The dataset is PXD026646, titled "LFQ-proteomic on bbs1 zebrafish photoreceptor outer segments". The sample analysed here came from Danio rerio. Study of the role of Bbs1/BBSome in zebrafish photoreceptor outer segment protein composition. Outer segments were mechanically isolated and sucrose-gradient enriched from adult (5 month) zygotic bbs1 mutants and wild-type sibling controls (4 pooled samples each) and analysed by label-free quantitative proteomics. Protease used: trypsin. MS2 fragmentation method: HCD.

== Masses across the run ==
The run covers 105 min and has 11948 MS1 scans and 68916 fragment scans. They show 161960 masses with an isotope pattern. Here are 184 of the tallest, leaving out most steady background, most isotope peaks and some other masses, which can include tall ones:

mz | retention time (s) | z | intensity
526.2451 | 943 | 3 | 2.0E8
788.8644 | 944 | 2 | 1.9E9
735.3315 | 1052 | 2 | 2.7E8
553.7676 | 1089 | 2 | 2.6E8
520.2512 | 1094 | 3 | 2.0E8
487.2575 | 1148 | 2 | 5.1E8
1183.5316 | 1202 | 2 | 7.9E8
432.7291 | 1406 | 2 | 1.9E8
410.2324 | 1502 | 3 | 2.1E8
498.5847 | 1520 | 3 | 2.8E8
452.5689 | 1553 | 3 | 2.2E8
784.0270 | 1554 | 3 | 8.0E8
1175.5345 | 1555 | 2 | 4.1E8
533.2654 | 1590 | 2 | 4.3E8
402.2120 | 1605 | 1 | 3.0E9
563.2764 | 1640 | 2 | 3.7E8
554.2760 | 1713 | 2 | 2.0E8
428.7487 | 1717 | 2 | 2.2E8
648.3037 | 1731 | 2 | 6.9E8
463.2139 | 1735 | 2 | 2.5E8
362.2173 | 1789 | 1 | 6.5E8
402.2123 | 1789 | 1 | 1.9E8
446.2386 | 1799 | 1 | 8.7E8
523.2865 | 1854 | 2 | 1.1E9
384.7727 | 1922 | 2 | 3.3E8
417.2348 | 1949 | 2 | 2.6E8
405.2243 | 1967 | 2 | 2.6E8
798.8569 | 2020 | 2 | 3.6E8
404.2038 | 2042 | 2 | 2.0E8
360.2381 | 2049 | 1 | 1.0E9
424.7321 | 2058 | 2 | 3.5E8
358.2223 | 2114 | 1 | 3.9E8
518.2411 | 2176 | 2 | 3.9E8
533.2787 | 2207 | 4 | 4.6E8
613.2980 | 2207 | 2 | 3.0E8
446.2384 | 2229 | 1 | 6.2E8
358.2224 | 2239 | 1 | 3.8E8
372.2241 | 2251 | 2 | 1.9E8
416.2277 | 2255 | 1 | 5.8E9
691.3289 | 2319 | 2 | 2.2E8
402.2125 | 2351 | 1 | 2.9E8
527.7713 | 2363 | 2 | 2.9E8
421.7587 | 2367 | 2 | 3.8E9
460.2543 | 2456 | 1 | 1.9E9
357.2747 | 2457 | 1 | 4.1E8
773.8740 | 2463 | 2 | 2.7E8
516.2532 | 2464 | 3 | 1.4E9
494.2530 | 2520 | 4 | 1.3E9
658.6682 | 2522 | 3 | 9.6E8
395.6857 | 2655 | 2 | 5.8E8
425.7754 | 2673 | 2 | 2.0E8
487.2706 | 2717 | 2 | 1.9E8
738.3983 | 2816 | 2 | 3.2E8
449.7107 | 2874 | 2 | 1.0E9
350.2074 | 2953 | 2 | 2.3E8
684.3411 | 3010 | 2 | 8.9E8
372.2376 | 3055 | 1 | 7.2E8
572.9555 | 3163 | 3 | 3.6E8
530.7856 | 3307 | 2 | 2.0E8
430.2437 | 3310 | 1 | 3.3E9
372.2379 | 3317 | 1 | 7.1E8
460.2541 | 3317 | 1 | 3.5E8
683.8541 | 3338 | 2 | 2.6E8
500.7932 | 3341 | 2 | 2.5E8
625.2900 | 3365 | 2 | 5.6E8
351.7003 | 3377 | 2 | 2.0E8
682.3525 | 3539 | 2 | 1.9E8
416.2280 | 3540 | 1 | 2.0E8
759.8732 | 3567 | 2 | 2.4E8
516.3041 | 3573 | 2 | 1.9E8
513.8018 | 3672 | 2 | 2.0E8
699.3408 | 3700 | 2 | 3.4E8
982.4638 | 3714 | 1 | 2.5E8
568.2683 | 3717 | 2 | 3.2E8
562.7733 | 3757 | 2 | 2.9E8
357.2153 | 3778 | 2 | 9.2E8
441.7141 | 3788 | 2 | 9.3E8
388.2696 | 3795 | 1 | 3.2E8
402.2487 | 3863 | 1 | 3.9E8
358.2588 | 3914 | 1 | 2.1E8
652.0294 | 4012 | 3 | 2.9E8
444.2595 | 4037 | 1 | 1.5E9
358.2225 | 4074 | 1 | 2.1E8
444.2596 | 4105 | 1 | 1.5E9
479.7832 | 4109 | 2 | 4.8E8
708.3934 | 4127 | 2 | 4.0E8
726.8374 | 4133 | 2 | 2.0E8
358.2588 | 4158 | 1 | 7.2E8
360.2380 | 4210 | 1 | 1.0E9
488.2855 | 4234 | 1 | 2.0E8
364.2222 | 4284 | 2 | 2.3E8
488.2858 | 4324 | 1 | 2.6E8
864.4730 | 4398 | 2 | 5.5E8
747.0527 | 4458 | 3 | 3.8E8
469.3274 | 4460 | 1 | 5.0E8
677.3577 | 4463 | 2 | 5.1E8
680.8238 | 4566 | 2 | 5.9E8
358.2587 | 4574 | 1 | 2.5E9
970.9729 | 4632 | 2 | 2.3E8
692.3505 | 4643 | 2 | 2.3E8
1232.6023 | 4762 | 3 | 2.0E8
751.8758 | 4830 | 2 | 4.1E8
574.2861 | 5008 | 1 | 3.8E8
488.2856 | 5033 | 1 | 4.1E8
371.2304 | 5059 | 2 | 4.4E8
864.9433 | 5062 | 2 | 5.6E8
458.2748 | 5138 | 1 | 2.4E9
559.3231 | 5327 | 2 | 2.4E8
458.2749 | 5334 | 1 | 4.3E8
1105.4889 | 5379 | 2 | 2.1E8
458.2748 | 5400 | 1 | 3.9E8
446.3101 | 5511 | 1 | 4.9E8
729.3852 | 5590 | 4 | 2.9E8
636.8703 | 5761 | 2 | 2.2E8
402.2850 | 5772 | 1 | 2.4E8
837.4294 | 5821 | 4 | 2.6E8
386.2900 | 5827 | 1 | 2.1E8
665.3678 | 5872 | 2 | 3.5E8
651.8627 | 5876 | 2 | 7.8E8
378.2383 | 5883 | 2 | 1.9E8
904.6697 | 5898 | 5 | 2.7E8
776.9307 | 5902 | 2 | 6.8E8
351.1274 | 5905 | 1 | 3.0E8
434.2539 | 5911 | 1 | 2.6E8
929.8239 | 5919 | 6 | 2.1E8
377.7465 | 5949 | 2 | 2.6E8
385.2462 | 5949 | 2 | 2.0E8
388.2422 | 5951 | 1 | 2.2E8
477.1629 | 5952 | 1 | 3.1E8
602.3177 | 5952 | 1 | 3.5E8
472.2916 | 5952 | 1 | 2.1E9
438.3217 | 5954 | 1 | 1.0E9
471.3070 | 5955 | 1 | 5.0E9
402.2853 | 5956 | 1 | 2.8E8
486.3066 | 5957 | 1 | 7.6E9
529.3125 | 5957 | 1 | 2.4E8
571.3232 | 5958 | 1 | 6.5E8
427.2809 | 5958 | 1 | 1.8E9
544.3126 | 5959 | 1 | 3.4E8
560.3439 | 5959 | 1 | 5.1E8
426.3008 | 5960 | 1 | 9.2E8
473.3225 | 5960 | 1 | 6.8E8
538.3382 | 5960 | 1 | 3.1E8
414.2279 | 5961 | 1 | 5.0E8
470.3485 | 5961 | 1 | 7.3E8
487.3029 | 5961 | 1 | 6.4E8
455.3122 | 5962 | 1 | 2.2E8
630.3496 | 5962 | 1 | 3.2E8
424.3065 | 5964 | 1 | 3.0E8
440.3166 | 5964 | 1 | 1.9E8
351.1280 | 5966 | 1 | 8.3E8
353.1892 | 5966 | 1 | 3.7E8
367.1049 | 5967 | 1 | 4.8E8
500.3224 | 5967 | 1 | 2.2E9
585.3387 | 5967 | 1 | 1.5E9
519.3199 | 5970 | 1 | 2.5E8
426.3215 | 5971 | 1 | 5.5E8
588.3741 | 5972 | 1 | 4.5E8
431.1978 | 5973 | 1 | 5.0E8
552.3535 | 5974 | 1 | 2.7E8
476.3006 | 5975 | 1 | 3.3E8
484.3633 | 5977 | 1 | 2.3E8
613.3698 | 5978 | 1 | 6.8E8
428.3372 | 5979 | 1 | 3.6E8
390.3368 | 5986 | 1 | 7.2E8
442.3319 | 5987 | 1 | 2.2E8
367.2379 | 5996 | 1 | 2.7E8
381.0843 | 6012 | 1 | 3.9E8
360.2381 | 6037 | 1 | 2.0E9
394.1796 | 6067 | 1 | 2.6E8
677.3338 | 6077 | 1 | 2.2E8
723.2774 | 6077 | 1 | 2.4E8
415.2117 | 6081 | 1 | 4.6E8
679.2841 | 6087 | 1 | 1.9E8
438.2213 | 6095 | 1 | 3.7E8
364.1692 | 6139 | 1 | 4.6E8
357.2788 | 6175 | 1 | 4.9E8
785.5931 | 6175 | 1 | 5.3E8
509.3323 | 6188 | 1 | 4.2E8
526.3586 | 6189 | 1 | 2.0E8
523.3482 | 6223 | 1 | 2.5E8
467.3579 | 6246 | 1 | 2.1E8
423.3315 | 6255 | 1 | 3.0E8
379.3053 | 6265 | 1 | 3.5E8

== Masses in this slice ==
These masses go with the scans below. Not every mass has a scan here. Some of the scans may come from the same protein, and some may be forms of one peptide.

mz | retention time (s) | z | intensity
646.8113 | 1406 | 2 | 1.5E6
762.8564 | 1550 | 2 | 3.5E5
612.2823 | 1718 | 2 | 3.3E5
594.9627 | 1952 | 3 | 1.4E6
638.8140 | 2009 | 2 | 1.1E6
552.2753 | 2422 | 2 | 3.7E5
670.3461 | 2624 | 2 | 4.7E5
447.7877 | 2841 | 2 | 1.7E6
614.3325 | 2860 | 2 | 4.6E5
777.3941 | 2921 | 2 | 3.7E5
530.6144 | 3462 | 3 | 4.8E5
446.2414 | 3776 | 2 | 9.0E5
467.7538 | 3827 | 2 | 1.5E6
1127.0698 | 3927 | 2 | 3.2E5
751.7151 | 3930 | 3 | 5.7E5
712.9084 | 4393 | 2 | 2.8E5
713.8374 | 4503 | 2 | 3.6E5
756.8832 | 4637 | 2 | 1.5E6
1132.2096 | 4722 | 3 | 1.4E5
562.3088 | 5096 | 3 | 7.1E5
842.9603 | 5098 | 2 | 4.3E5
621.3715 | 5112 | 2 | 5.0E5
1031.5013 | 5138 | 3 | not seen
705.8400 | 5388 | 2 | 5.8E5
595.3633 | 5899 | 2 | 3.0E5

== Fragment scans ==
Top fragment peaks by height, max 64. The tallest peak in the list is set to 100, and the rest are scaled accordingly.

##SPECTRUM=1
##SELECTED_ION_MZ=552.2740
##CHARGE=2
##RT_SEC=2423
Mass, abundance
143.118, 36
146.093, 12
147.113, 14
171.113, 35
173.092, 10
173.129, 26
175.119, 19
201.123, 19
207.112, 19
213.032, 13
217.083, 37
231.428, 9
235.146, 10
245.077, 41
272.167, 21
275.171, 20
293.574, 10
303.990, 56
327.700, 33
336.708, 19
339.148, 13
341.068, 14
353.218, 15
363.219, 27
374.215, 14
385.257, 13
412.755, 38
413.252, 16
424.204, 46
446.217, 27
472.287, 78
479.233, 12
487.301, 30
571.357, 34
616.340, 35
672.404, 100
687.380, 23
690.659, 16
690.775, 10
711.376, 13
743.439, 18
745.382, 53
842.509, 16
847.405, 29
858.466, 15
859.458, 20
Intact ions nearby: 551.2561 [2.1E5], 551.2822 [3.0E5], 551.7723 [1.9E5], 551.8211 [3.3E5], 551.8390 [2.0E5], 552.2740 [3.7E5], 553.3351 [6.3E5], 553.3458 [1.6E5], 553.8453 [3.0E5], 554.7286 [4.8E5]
Explained peaks:
mz,ion
175.12,y1 +R
374.22,y3 +QA
487.30,y4 +I
616.34,y5 +E
745.38,y6 +E
858.47,y7 +L
245.08,b2 +DE
217.08,a2
Top hit: DELEEIQAR via the M+1 peak (prob. 0.99)
Protein: NADH-cytochrome b5 reductase (cyb5r1, Q7ZVF8)

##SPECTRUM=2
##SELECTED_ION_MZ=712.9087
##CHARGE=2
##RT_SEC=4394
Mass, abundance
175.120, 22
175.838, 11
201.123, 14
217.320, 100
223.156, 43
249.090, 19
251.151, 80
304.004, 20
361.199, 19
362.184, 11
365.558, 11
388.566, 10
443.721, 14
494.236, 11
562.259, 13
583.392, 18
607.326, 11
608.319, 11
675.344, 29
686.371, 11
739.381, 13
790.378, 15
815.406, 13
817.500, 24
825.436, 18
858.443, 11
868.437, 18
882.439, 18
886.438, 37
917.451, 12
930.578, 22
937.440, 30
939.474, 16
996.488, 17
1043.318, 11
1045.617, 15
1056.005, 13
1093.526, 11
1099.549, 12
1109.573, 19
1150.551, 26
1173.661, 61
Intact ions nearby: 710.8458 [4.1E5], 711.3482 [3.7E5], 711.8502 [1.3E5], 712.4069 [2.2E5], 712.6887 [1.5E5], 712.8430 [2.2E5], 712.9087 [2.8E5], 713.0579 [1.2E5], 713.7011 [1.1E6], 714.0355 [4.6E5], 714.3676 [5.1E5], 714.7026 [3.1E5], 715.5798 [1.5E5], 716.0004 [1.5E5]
Explained peaks:
mz,ion
175.12,y1 +R
583.39,y5
817.50,y7 +YA
930.58,y8 +L
1045.62,y9 +D
1173.66,y10 +Q
251.15,b2 +HL
494.24,b4 +QD
607.33,b5 +L
361.20,b3-H2O
362.18,b3-NH3
223.16,a2
Top hit: HLQDLYAPLVVR via the M+1 peak (prob. 0.99)
Protein: Calcium-dependent secretion activator 1 isoform X3 (cadpsb, A0AB32TYU9)

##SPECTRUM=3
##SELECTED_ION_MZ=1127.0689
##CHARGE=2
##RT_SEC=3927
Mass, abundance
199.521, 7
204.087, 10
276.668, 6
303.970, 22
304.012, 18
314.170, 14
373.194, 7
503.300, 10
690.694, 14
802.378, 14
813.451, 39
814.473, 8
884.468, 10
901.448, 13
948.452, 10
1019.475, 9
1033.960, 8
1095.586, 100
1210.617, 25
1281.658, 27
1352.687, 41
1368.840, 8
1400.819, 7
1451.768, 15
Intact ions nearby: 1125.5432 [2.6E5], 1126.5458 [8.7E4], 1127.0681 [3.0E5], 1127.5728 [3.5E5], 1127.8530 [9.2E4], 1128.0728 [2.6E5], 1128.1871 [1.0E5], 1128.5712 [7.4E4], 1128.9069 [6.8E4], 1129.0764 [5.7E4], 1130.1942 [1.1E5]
Explained peaks:
mz,ion
503.30,y4
813.45,y7 +PNV
1095.59,y10 +PNA
1210.62,y11 +D
1281.66,y12 +A
1352.69,y13 +A
1451.77,y14 +V
314.17,b3 +EAL
802.38,b8
901.45,b9 +V
Top hit: EALLGSC(cam)AVAADPNAPNVQVTR (prob. 0.90)
Protein: Rho GDP-dissociation inhibitor 1 (arhgdia, Q802W6)

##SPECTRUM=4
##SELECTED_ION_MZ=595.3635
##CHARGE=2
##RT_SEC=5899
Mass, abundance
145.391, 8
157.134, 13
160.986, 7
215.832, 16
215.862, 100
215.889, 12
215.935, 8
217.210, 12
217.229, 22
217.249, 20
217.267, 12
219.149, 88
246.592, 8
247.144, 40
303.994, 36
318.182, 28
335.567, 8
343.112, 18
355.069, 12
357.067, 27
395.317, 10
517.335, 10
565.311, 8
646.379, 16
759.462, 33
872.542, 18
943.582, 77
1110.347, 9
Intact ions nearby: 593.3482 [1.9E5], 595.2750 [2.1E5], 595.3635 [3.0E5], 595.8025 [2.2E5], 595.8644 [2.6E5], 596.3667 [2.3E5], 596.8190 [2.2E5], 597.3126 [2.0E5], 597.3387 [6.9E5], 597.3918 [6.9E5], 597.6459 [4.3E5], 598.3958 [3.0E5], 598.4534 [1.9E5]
Explained peaks:
mz,ion
517.34,y5
646.38,y6 +E
759.46,y7 +L
872.54,y8 +I
943.58,y9 +A
247.14,b2 +FV
318.18,b3 +A
219.15,a2
Top hit: FVAILESVLAK (prob. 0.99)
Protein: Calcium-dependent secretion activator 1 isoform X3 (cadpsb, A0AB32TYU9)

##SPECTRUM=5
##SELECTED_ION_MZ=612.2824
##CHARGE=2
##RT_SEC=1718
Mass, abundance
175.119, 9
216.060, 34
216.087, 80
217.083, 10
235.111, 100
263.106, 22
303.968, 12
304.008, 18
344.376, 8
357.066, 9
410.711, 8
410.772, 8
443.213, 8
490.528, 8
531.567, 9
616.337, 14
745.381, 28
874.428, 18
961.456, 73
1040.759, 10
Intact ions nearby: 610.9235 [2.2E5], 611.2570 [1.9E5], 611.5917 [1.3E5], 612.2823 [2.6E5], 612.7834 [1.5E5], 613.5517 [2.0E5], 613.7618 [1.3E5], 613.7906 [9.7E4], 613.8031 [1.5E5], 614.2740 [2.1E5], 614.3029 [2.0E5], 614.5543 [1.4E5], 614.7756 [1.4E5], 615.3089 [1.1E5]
Explained peaks: nothing assigned
Top hit: unknown

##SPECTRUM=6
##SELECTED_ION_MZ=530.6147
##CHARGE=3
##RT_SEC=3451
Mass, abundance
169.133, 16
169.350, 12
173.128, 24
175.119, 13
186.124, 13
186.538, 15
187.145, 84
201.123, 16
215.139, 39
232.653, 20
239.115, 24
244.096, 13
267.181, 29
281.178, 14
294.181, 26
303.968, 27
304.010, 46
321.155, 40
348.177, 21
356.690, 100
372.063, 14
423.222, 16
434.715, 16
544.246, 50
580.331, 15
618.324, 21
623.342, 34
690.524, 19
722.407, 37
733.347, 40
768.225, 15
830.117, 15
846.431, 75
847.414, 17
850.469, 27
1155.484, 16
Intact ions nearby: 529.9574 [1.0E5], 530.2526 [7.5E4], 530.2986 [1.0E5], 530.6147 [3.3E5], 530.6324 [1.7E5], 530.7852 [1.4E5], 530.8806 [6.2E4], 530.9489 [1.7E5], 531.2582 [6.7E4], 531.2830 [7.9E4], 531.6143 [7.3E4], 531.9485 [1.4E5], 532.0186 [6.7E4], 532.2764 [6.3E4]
Explained peaks:
mz,ion
294.18,y2 +FK
423.22,y3 +E
623.34,y5 +SI
722.41,y6 +V
850.47,y7 +Q
544.25,b5
321.16,b6(2+) +P
434.72,b8(2+) +VQ
Top hit: SGDRQPVQVSIEFK (prob. 0.99)
Protein: Cannabinoid receptor-interacting protein 1a (cnrip1a, Q6DBX3)

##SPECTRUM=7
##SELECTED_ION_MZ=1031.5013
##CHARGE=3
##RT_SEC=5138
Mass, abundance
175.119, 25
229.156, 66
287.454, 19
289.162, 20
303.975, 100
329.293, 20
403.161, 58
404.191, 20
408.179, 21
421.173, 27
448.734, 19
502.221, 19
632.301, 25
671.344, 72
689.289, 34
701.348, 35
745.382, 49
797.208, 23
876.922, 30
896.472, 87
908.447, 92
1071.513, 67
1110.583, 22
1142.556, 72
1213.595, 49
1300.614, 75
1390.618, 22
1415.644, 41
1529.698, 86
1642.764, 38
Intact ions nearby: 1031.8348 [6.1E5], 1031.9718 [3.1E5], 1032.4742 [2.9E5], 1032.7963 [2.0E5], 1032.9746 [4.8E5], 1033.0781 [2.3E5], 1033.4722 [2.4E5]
Explained peaks:
mz,ion
175.12,y1 +R
289.16,y3 +GG
404.19,y4 +D
671.34,y7 +PGL
896.47,y9 +PQ
448.73,y9(2+)
1390.62,y13
Top hit: KSEPQELLQLDGYTVDYTDPQPGLDGGR via the M+1 peak (prob. 0.60) or other (prob. 0.40)
Protein: Calcium-dependent secretion activator 1 isoform X3 (cadpsb, A0AB32TYU9), if the peptide is right

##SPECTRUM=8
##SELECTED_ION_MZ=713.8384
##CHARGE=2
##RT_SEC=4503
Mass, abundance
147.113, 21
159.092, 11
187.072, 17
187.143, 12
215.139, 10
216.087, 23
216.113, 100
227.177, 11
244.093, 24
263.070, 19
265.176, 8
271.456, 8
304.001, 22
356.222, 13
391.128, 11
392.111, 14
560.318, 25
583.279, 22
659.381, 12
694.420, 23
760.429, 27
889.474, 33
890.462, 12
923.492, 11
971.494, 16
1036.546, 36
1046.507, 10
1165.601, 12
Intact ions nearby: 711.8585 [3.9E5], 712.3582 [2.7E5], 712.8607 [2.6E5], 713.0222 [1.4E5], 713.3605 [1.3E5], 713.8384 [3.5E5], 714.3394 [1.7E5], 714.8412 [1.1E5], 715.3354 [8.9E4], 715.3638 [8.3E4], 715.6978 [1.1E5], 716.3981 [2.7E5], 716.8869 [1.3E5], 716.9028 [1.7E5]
Explained peaks:
mz,ion
147.11,y1 +K
560.32,y4 +WQV
659.38,y5 +V
760.43,y6 +T
889.47,y7 +E
1036.55,y8 +F
187.07,b2 +DA
244.09,b3 +G
391.13,b4 +M(ox)
159.09,immonium W
Top hit: DAGM(ox)FETVWQVK (prob. 0.99)
Protein: Cannabinoid receptor-interacting protein 1a (cnrip1a, Q6DBX3)

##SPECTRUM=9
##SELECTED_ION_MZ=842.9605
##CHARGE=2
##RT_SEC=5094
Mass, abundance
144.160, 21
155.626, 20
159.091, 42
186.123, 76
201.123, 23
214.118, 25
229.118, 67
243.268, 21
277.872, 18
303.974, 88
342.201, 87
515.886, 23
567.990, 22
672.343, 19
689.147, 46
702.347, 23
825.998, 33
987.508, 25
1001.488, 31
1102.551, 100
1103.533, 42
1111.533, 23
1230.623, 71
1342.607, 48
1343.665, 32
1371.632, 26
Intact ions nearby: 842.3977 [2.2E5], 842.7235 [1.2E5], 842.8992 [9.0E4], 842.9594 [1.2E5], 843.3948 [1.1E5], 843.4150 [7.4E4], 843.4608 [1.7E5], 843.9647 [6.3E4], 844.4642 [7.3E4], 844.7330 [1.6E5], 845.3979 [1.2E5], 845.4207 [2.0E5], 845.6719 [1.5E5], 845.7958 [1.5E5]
Explained peaks:
mz,ion
987.51,y8
1230.62,y10 +KD
229.12,b2 +DI
342.20,b3 +L
201.12,a2
Top hit: DILLKDELEEIQAR (prob. 0.90)
Protein: NADH-cytochrome b5 reductase (cyb5r1, Q7ZVF8)

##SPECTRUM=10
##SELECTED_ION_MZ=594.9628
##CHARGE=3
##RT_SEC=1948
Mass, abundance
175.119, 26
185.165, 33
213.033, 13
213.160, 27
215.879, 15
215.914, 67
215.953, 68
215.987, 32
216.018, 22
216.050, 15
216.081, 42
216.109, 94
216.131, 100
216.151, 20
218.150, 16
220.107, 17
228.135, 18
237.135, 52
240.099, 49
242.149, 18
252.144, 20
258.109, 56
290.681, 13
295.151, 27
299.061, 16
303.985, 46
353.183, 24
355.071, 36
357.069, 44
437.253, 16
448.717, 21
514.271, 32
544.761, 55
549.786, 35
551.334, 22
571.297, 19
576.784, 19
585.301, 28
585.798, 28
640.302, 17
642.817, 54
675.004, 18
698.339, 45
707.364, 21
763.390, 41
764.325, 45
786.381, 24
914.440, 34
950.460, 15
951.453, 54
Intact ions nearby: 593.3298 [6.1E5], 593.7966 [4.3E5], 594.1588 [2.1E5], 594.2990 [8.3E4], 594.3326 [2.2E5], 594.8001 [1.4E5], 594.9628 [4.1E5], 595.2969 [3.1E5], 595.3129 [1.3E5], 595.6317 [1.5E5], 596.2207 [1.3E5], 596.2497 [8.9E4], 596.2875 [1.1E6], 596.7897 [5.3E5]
Explained peaks:
mz,ion
175.12,y1 +R
571.30,y5
786.38,y7 +NT
914.44,y8 +Q
514.27,y9(2+) +L
549.79,y10(2+) +A
585.30,y11(2+) +A
642.82,y12(2+) +D
763.39,y14(2+) +LQ
258.11,b2 +EQ
448.72,y8-H2O(2+)
576.78,y11-NH3(2+)
698.34,y13-NH3(2+)
240.10,b2-H2O
353.18,b3-H2O
585.80,y11(2+) 13C
Top hit: EQLQDAALQNTHTASR (prob. 0.99)
Protein: Growth hormone-inducible transmembrane protein isoform X1 (ghitm, A0AC58GV17)

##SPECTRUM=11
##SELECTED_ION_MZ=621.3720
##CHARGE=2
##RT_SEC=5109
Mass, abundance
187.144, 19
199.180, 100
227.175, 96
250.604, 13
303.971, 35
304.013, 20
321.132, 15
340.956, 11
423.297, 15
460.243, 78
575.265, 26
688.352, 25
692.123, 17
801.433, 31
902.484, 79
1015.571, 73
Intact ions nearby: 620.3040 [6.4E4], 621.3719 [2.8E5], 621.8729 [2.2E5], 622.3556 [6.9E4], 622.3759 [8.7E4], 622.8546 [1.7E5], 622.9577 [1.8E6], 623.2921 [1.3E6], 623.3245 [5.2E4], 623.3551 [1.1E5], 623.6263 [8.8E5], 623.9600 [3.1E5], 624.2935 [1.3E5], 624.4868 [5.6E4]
Explained peaks:
mz,ion
460.24,y4
575.27,y5 +D
688.35,y6 +I
801.43,y7 +L
902.48,y8 +T
1015.57,y9 +I
227.18,b2 +IL
423.30,b4-H2O
199.18,a2
Top hit: ILITLIDPSEK (prob. 0.99)
Protein: NADH-cytochrome b5 reductase (cyb5r1, Q7ZVF8)

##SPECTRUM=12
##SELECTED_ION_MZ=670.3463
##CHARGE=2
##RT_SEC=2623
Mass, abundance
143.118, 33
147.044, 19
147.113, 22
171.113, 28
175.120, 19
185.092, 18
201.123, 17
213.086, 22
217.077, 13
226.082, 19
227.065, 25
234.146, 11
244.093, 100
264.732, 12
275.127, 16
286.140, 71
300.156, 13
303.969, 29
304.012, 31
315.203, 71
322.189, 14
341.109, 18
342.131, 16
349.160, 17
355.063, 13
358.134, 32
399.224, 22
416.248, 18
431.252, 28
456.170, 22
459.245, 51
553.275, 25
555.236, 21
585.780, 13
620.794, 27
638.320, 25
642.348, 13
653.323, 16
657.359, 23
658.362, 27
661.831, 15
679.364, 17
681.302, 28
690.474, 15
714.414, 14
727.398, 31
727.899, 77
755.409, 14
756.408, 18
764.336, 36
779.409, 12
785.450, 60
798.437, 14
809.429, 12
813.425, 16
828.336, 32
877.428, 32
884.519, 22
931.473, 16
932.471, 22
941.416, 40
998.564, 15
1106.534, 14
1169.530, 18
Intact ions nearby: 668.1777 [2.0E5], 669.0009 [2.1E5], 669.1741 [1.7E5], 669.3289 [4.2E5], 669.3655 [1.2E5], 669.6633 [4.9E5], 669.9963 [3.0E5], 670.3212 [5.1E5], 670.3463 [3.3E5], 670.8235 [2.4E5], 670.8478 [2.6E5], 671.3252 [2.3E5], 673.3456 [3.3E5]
Explained peaks:
mz,ion
147.11,y1 +K
315.20,y3 +PA
416.25,y4 +T
714.41,y7 +NLA
785.45,y8 +A
884.52,y9 +V
998.56,y10 +N
213.09,b2 +DP
342.13,b3 +E
456.17,b4 +N
555.24,b5 +V
201.12,y2-NH3
399.22,y4-NH3
185.09,a2
661.83,parent-NH3(2+)
Top hit: DPENVANLATPAK (prob. 0.99)
Protein: Calcium-dependent secretion activator 1 isoform X3 (cadpsb, A0AB32TYU9)

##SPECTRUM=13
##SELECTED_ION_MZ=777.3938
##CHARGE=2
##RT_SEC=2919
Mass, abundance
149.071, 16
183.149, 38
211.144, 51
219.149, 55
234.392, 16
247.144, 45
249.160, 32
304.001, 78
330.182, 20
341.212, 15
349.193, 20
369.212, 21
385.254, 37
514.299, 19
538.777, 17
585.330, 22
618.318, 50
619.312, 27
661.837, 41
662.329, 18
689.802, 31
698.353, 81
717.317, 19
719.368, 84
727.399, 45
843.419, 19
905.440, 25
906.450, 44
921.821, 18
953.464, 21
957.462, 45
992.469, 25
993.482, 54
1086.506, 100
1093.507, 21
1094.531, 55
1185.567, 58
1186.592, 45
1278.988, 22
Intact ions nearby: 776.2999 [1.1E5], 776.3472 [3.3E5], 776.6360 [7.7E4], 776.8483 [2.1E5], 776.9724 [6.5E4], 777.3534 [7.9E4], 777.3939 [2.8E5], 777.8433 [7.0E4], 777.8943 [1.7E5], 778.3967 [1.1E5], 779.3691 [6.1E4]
Explained peaks:
mz,ion
385.25,y3 +PIR
514.30,y4 +E
585.33,y5 +A
843.42,y7 +EE
957.46,y8 +N
1086.51,y9 +E
1185.57,y10 +V
698.35,y12(2+) +PL
369.21,b4
Top hit: ASPLVENEEAEPIR (prob. 0.99)
Protein: GAIP c-terminus interacting protein 1 (gipc1, Q6B337)

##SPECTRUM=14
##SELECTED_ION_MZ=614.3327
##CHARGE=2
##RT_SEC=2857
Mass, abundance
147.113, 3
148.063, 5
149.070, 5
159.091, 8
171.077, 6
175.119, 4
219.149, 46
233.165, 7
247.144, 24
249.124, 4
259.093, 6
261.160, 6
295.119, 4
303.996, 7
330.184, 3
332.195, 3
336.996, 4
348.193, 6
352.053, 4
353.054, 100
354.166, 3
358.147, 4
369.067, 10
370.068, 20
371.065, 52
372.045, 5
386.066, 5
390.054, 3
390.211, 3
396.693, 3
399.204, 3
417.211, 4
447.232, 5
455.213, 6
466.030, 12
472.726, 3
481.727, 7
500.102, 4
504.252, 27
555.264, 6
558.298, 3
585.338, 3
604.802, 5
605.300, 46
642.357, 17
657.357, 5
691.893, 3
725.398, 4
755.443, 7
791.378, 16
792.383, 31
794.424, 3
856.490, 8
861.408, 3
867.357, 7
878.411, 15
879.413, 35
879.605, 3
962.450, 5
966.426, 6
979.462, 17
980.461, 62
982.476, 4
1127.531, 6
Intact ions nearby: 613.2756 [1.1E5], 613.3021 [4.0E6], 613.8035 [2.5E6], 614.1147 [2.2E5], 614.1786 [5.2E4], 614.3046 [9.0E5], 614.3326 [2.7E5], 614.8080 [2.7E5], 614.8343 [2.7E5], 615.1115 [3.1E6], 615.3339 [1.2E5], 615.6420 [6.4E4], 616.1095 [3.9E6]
Explained peaks:
mz,ion
147.11,y1 +K
332.20,y3 +GQ
585.34,y6 +GPV
642.36,y7 +G
755.44,y8 +L
856.49,y9 +T
259.09,b2 +EE
354.17,b3-H2O
455.21,b4-H2O
Top hit: EEITLGGPVGQK (prob. 0.90)
Protein: Lissencephaly-1 homolog B (pafah1b1b, Q803D2)

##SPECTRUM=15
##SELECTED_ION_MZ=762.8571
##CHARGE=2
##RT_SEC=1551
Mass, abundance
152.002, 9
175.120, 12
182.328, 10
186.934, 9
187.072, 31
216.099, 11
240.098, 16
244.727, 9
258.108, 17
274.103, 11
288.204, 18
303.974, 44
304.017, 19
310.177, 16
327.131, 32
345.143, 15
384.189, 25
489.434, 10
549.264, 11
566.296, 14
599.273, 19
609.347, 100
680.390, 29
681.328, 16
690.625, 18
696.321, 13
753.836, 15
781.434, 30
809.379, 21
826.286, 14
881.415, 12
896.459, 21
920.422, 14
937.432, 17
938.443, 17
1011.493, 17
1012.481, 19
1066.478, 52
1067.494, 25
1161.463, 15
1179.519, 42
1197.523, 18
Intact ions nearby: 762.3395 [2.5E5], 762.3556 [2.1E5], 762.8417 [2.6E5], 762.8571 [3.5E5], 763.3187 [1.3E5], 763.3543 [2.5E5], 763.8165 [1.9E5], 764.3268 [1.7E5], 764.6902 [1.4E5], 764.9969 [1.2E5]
Explained peaks:
mz,ion
310.18,y2 +YK
566.30,y4 +QQ
681.33,y5 +D
809.38,y6 +Q
937.43,y7 +Q
1066.48,y8 +E
187.07,b2 +GE
258.11,b3 +A
345.14,b4 +S
549.26,y4-NH3
920.42,y7-NH3
240.10,b3-H2O
327.13,b4-H2O
1197.52,b11-NH3
753.84,parent-NH3(2+)
938.44,y7 13C
Top hit: GEASIEQQDQQYK via the M+1 peak (prob. 0.99)
Protein: CD276 antigen homolog (si:dkey-208m12.2, F1Q8R1)

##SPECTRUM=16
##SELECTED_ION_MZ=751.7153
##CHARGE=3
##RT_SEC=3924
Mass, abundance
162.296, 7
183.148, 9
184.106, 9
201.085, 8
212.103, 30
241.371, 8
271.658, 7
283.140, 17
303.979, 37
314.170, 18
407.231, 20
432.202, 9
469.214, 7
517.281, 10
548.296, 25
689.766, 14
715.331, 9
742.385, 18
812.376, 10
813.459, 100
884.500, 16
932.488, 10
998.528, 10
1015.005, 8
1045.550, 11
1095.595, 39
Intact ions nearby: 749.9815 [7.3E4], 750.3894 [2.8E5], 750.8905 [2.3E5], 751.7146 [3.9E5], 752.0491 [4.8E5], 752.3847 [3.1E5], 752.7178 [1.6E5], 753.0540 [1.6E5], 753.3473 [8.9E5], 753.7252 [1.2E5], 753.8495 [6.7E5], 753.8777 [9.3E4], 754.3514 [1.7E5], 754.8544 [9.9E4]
Same neutral mass as scan 3, at another charge and at about the same time. Recurring here: scan 3's b3, y7 and y10.
Explained peaks:
mz,ion
813.46,y7
407.23,y7(2+)
884.50,y8 +A
998.53,y9 +N
1095.60,y10 +P
548.30,y10(2+)
201.09,b2 +EA
314.17,b3 +L
184.11,int(PN-CO)
212.10,int(PN)
283.14,int(PNA)
Top hit: EALLGSC(cam)AVAADPNAPNVQVTR (prob. 0.90)
Protein: Rho GDP-dissociation inhibitor 1 (arhgdia, Q802W6)

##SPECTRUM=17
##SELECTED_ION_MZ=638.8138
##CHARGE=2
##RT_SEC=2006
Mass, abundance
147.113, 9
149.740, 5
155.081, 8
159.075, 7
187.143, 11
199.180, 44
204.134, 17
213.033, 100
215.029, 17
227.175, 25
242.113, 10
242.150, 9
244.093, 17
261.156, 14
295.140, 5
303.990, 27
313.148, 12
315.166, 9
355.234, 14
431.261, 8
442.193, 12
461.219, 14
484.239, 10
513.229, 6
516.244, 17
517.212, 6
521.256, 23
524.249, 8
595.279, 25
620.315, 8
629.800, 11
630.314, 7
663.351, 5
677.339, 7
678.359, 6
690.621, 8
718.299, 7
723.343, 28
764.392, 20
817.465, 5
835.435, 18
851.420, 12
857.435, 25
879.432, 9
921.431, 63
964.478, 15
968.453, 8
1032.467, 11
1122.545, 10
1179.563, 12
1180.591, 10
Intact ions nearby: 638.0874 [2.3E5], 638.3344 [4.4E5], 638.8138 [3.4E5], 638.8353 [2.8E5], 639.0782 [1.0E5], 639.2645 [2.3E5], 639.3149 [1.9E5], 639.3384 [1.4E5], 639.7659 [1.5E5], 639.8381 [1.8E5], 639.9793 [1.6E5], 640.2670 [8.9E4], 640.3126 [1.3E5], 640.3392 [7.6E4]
Explained peaks:
mz,ion
147.11,y1 +K
204.13,y2 +G
261.16,y3 +G
431.26,y5 +GI
663.35,y7 +TM
764.39,y8 +T
835.44,y9 +A
964.48,y10 +E
1122.55,y12 +SA
1179.56,y13 +G
155.08,b2 +PG
242.11,b3 +S
313.15,b4 +A
442.19,b5 +E
513.23,b6 +A
295.14,b4-H2O
629.80,parent-H2O(2+)
Top hit: PGSAEATTMGIGGK (prob. 0.99)
Protein: Cannabinoid receptor-interacting protein 1a (cnrip1a, Q6DBX3)

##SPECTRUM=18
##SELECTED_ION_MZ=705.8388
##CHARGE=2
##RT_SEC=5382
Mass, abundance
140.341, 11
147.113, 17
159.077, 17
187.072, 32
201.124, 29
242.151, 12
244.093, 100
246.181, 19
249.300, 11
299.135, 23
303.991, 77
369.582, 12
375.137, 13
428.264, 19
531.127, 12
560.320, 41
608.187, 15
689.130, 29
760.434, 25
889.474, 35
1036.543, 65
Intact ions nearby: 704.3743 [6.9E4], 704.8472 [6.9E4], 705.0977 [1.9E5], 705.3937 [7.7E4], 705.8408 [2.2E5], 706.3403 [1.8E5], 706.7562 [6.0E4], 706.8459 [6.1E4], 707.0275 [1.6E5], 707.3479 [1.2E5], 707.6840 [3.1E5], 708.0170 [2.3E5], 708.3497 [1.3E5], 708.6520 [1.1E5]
Relative to scan 8, this peptide measures about 16.00 Da lighter. The peaks in common include scan 8's b2, b3, y1, y4, y6, y7 and y8. Moved by the same mass: that scan's b4 to 375.14.
Explained peaks:
mz,ion
147.11,y1 +K
246.18,y2 +V
560.32,y4 +WQ
760.43,y6 +TV
889.47,y7 +E
1036.54,y8 +F
187.07,b2 +DA
244.09,b3 +G
375.14,b4 +M
159.08,a2
201.12,int(TV)
Top hit: DAGMFETVWQVK (prob. 0.99)
Protein: Cannabinoid receptor-interacting protein 1a (cnrip1a, Q6DBX3)

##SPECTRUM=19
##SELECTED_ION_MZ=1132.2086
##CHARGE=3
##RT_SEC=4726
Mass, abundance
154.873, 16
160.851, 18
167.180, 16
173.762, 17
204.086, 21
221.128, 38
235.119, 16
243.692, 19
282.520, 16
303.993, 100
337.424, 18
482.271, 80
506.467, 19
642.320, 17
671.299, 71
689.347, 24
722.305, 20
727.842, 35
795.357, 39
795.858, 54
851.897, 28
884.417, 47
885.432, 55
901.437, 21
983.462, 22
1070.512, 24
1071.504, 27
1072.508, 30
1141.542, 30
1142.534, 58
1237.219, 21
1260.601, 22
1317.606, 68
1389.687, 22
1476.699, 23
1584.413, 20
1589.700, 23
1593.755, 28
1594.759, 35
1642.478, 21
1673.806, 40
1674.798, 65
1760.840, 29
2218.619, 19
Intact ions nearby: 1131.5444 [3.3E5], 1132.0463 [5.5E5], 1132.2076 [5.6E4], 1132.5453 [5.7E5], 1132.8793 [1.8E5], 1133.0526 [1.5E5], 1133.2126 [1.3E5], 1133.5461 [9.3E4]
Explained peaks:
mz,ion
482.27,y4
1260.60,y11
1317.61,y12 +G
1593.76,y14 +YI
1589.70,b13
795.36,b13(2+)
851.90,b14(2+) +I
901.44,b15(2+) +V
1674.80,y15-H2O
1070.51,b9-H2O
1071.50,b9-NH3
221.13,a2
795.86,b13(2+) 13C
1072.51,b9-NH3 13C
1594.76,y14 13C
Top hit: TFPLEEQSRDEEQIVYIGNYDTEGVPHTK (prob. 0.90)
Protein: Cannabinoid receptor-interacting protein 1a (cnrip1a, Q6DBX3)

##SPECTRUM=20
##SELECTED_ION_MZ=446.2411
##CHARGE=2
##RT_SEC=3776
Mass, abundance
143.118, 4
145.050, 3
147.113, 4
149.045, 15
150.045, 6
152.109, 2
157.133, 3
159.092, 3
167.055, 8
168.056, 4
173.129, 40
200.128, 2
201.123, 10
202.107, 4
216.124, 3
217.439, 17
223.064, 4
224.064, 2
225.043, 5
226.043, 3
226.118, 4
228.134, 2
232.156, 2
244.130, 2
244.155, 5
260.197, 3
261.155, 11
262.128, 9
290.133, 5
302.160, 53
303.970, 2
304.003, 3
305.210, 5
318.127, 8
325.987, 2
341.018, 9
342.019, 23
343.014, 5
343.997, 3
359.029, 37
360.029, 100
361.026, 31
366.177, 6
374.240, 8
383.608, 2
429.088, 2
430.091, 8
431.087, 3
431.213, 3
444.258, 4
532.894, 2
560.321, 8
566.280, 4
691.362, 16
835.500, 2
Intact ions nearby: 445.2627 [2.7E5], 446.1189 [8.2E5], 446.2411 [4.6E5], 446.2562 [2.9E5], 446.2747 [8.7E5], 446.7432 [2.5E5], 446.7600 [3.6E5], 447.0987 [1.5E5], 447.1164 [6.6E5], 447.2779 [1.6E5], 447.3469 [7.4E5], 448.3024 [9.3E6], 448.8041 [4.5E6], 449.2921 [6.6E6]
Explained peaks:
mz,ion
147.11,y1 +K
261.16,y2 +N
374.24,y3 +I
560.32,y4 +W
691.36,y5 +M
201.12,b2 +SL
244.13,y2-NH3
173.13,a2
159.09,immonium W
Top hit: SLMWINK (prob. 0.85) or other (prob. 0.15)
Protein: Cannabinoid receptor-interacting protein 1a (cnrip1a, Q6DBX3)

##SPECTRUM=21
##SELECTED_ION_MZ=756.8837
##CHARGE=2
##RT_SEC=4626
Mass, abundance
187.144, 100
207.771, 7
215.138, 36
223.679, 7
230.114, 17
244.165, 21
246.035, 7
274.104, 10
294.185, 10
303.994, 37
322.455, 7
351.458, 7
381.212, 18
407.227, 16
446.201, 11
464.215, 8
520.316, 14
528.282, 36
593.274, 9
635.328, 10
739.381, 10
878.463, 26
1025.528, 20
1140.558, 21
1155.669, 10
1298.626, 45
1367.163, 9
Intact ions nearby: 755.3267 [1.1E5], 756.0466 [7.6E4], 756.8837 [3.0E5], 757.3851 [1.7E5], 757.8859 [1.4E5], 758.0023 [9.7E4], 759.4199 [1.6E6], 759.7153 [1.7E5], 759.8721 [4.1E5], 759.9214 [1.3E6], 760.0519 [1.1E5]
Explained peaks:
mz,ion
244.17,y2 +PK
407.23,y3 +Y
520.32,y4 +I
878.46,y8
1025.53,y9 +F
1140.56,y10 +D
1298.63,y12 +SA
215.14,b2 +TI
187.14,a2
274.10,int(SAD)
Top hit: TISADFGSVDIYPK (prob. 0.99)
Protein: Very-long-chain 3-oxoacyl-CoA reductase-B (hsd17b12b, Q6QA33)

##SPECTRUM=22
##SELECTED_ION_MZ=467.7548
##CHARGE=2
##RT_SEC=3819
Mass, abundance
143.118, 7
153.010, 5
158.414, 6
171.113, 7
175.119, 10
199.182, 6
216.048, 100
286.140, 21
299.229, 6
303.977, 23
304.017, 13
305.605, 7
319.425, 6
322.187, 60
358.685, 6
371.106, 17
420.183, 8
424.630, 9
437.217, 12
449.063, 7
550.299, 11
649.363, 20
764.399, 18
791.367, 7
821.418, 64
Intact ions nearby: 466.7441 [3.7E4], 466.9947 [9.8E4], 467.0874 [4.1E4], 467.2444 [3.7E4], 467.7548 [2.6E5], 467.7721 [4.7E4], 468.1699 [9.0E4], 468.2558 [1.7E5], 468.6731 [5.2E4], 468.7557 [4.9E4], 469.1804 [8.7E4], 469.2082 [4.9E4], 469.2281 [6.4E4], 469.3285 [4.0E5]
Explained peaks:
mz,ion
175.12,y1 +R
322.19,y2 +F
437.22,y3 +D
550.30,y4 +I
649.36,y5 +V
764.40,y6 +D
821.42,y7 +G
171.11,b2 +IG
286.14,b3 +D
420.18,y3-NH3
143.12,a2
Top hit: IGDVIDFR (prob. 0.99)
Protein: NADH-cytochrome b5 reductase (cyb5r1, Q7ZVF8)

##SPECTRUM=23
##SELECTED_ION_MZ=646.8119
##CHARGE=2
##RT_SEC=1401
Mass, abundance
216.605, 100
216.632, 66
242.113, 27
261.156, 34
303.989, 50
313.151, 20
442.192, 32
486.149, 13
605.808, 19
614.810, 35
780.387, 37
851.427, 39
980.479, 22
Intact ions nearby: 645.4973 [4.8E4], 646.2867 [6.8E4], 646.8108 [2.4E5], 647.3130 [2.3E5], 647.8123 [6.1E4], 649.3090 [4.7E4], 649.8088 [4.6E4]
Relative to scan 17, the neutral mass is about 16.00 Da heavier. Recurring here: that scan's b3, b4, b5 and y3. Shifted by that mass: that scan's y8 to 780.39, y9 to 851.43, y10 to 980.48.
Explained peaks:
mz,ion
261.16,y3 +GGK
780.39,y8
851.43,y9 +A
980.48,y10 +E
242.11,b3 +PGS
313.15,b4 +A
442.19,b5 +E
614.81,parent-CH4SO(2+)
Top hit: PGSAEATTM(ox)GIGGK (prob. 0.90)
Protein: Cannabinoid receptor-interacting protein 1a (cnrip1a, Q6DBX3)

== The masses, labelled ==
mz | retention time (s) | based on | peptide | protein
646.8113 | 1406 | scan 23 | PGSAEATTM(ox)GIGGK | cnrip1a
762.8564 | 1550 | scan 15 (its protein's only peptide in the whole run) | GEASIEQQDQQYK via the M+1 peak | si:dkey-208m12.2 (rests on one peptide)
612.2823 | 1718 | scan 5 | not assigned | -
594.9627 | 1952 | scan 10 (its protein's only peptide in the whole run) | EQLQDAALQNTHTASR | ghitm (rests on one peptide)
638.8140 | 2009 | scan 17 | PGSAEATTMGIGGK | cnrip1a
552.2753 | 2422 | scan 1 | DELEEIQAR via the M+1 peak | cyb5r1
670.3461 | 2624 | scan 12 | DPENVANLATPAK | cadpsb
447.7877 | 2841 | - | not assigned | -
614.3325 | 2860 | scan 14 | EEITLGGPVGQK | pafah1b1b
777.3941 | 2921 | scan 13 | ASPLVENEEAEPIR | gipc1
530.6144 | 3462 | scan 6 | SGDRQPVQVSIEFK | cnrip1a
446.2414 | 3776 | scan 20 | SLMWINK | cnrip1a
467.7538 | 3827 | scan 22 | IGDVIDFR | cyb5r1
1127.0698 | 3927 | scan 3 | EALLGSC(cam)AVAADPNAPNVQVTR | arhgdia
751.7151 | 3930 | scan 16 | EALLGSC(cam)AVAADPNAPNVQVTR | arhgdia
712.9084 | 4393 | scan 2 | HLQDLYAPLVVR via the M+1 peak | cadpsb
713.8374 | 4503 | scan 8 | DAGM(ox)FETVWQVK | cnrip1a
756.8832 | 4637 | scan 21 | TISADFGSVDIYPK | hsd17b12b
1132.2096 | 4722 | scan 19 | TFPLEEQSRDEEQIVYIGNYDTEGVPHTK | cnrip1a
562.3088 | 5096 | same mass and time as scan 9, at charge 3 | DILLKDELEEIQAR | cyb5r1
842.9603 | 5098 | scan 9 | DILLKDELEEIQAR | cyb5r1
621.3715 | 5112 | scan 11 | ILITLIDPSEK | cyb5r1
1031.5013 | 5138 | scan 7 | KSEPQELLQLDGYTVDYTDPQPGLDGGR via the M+1 peak (uncertain) | cadpsb, if the peptide is right
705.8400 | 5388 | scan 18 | DAGMFETVWQVK | cnrip1a
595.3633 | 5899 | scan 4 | FVAILESVLAK | cadpsb

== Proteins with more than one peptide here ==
- Scans 1, 9, 11 and 22: 4 peptides of NADH-cytochrome b5 reductase (cyb5r1, Q7ZVF8). These scans cover residues 35-45, 139-146 and 218-231 of its 304 residues.
- Scans 2, 4 and 12: 3 peptides of Calcium-dependent secretion activator 1 isoform X3 (cadpsb, A0AB32TYU9). These scans cover residues 870-882, 980-991 and 1198-1208 of its 1364 residues. Scan 7 may belong here too.
- Scans 6, 8, 17, 18, 19, 20 and 23: 5 peptides of Cannabinoid receptor-interacting protein 1a (cnrip1a, Q6DBX3). These scans cover residues 54-122 and 152-158 of its 162 residues.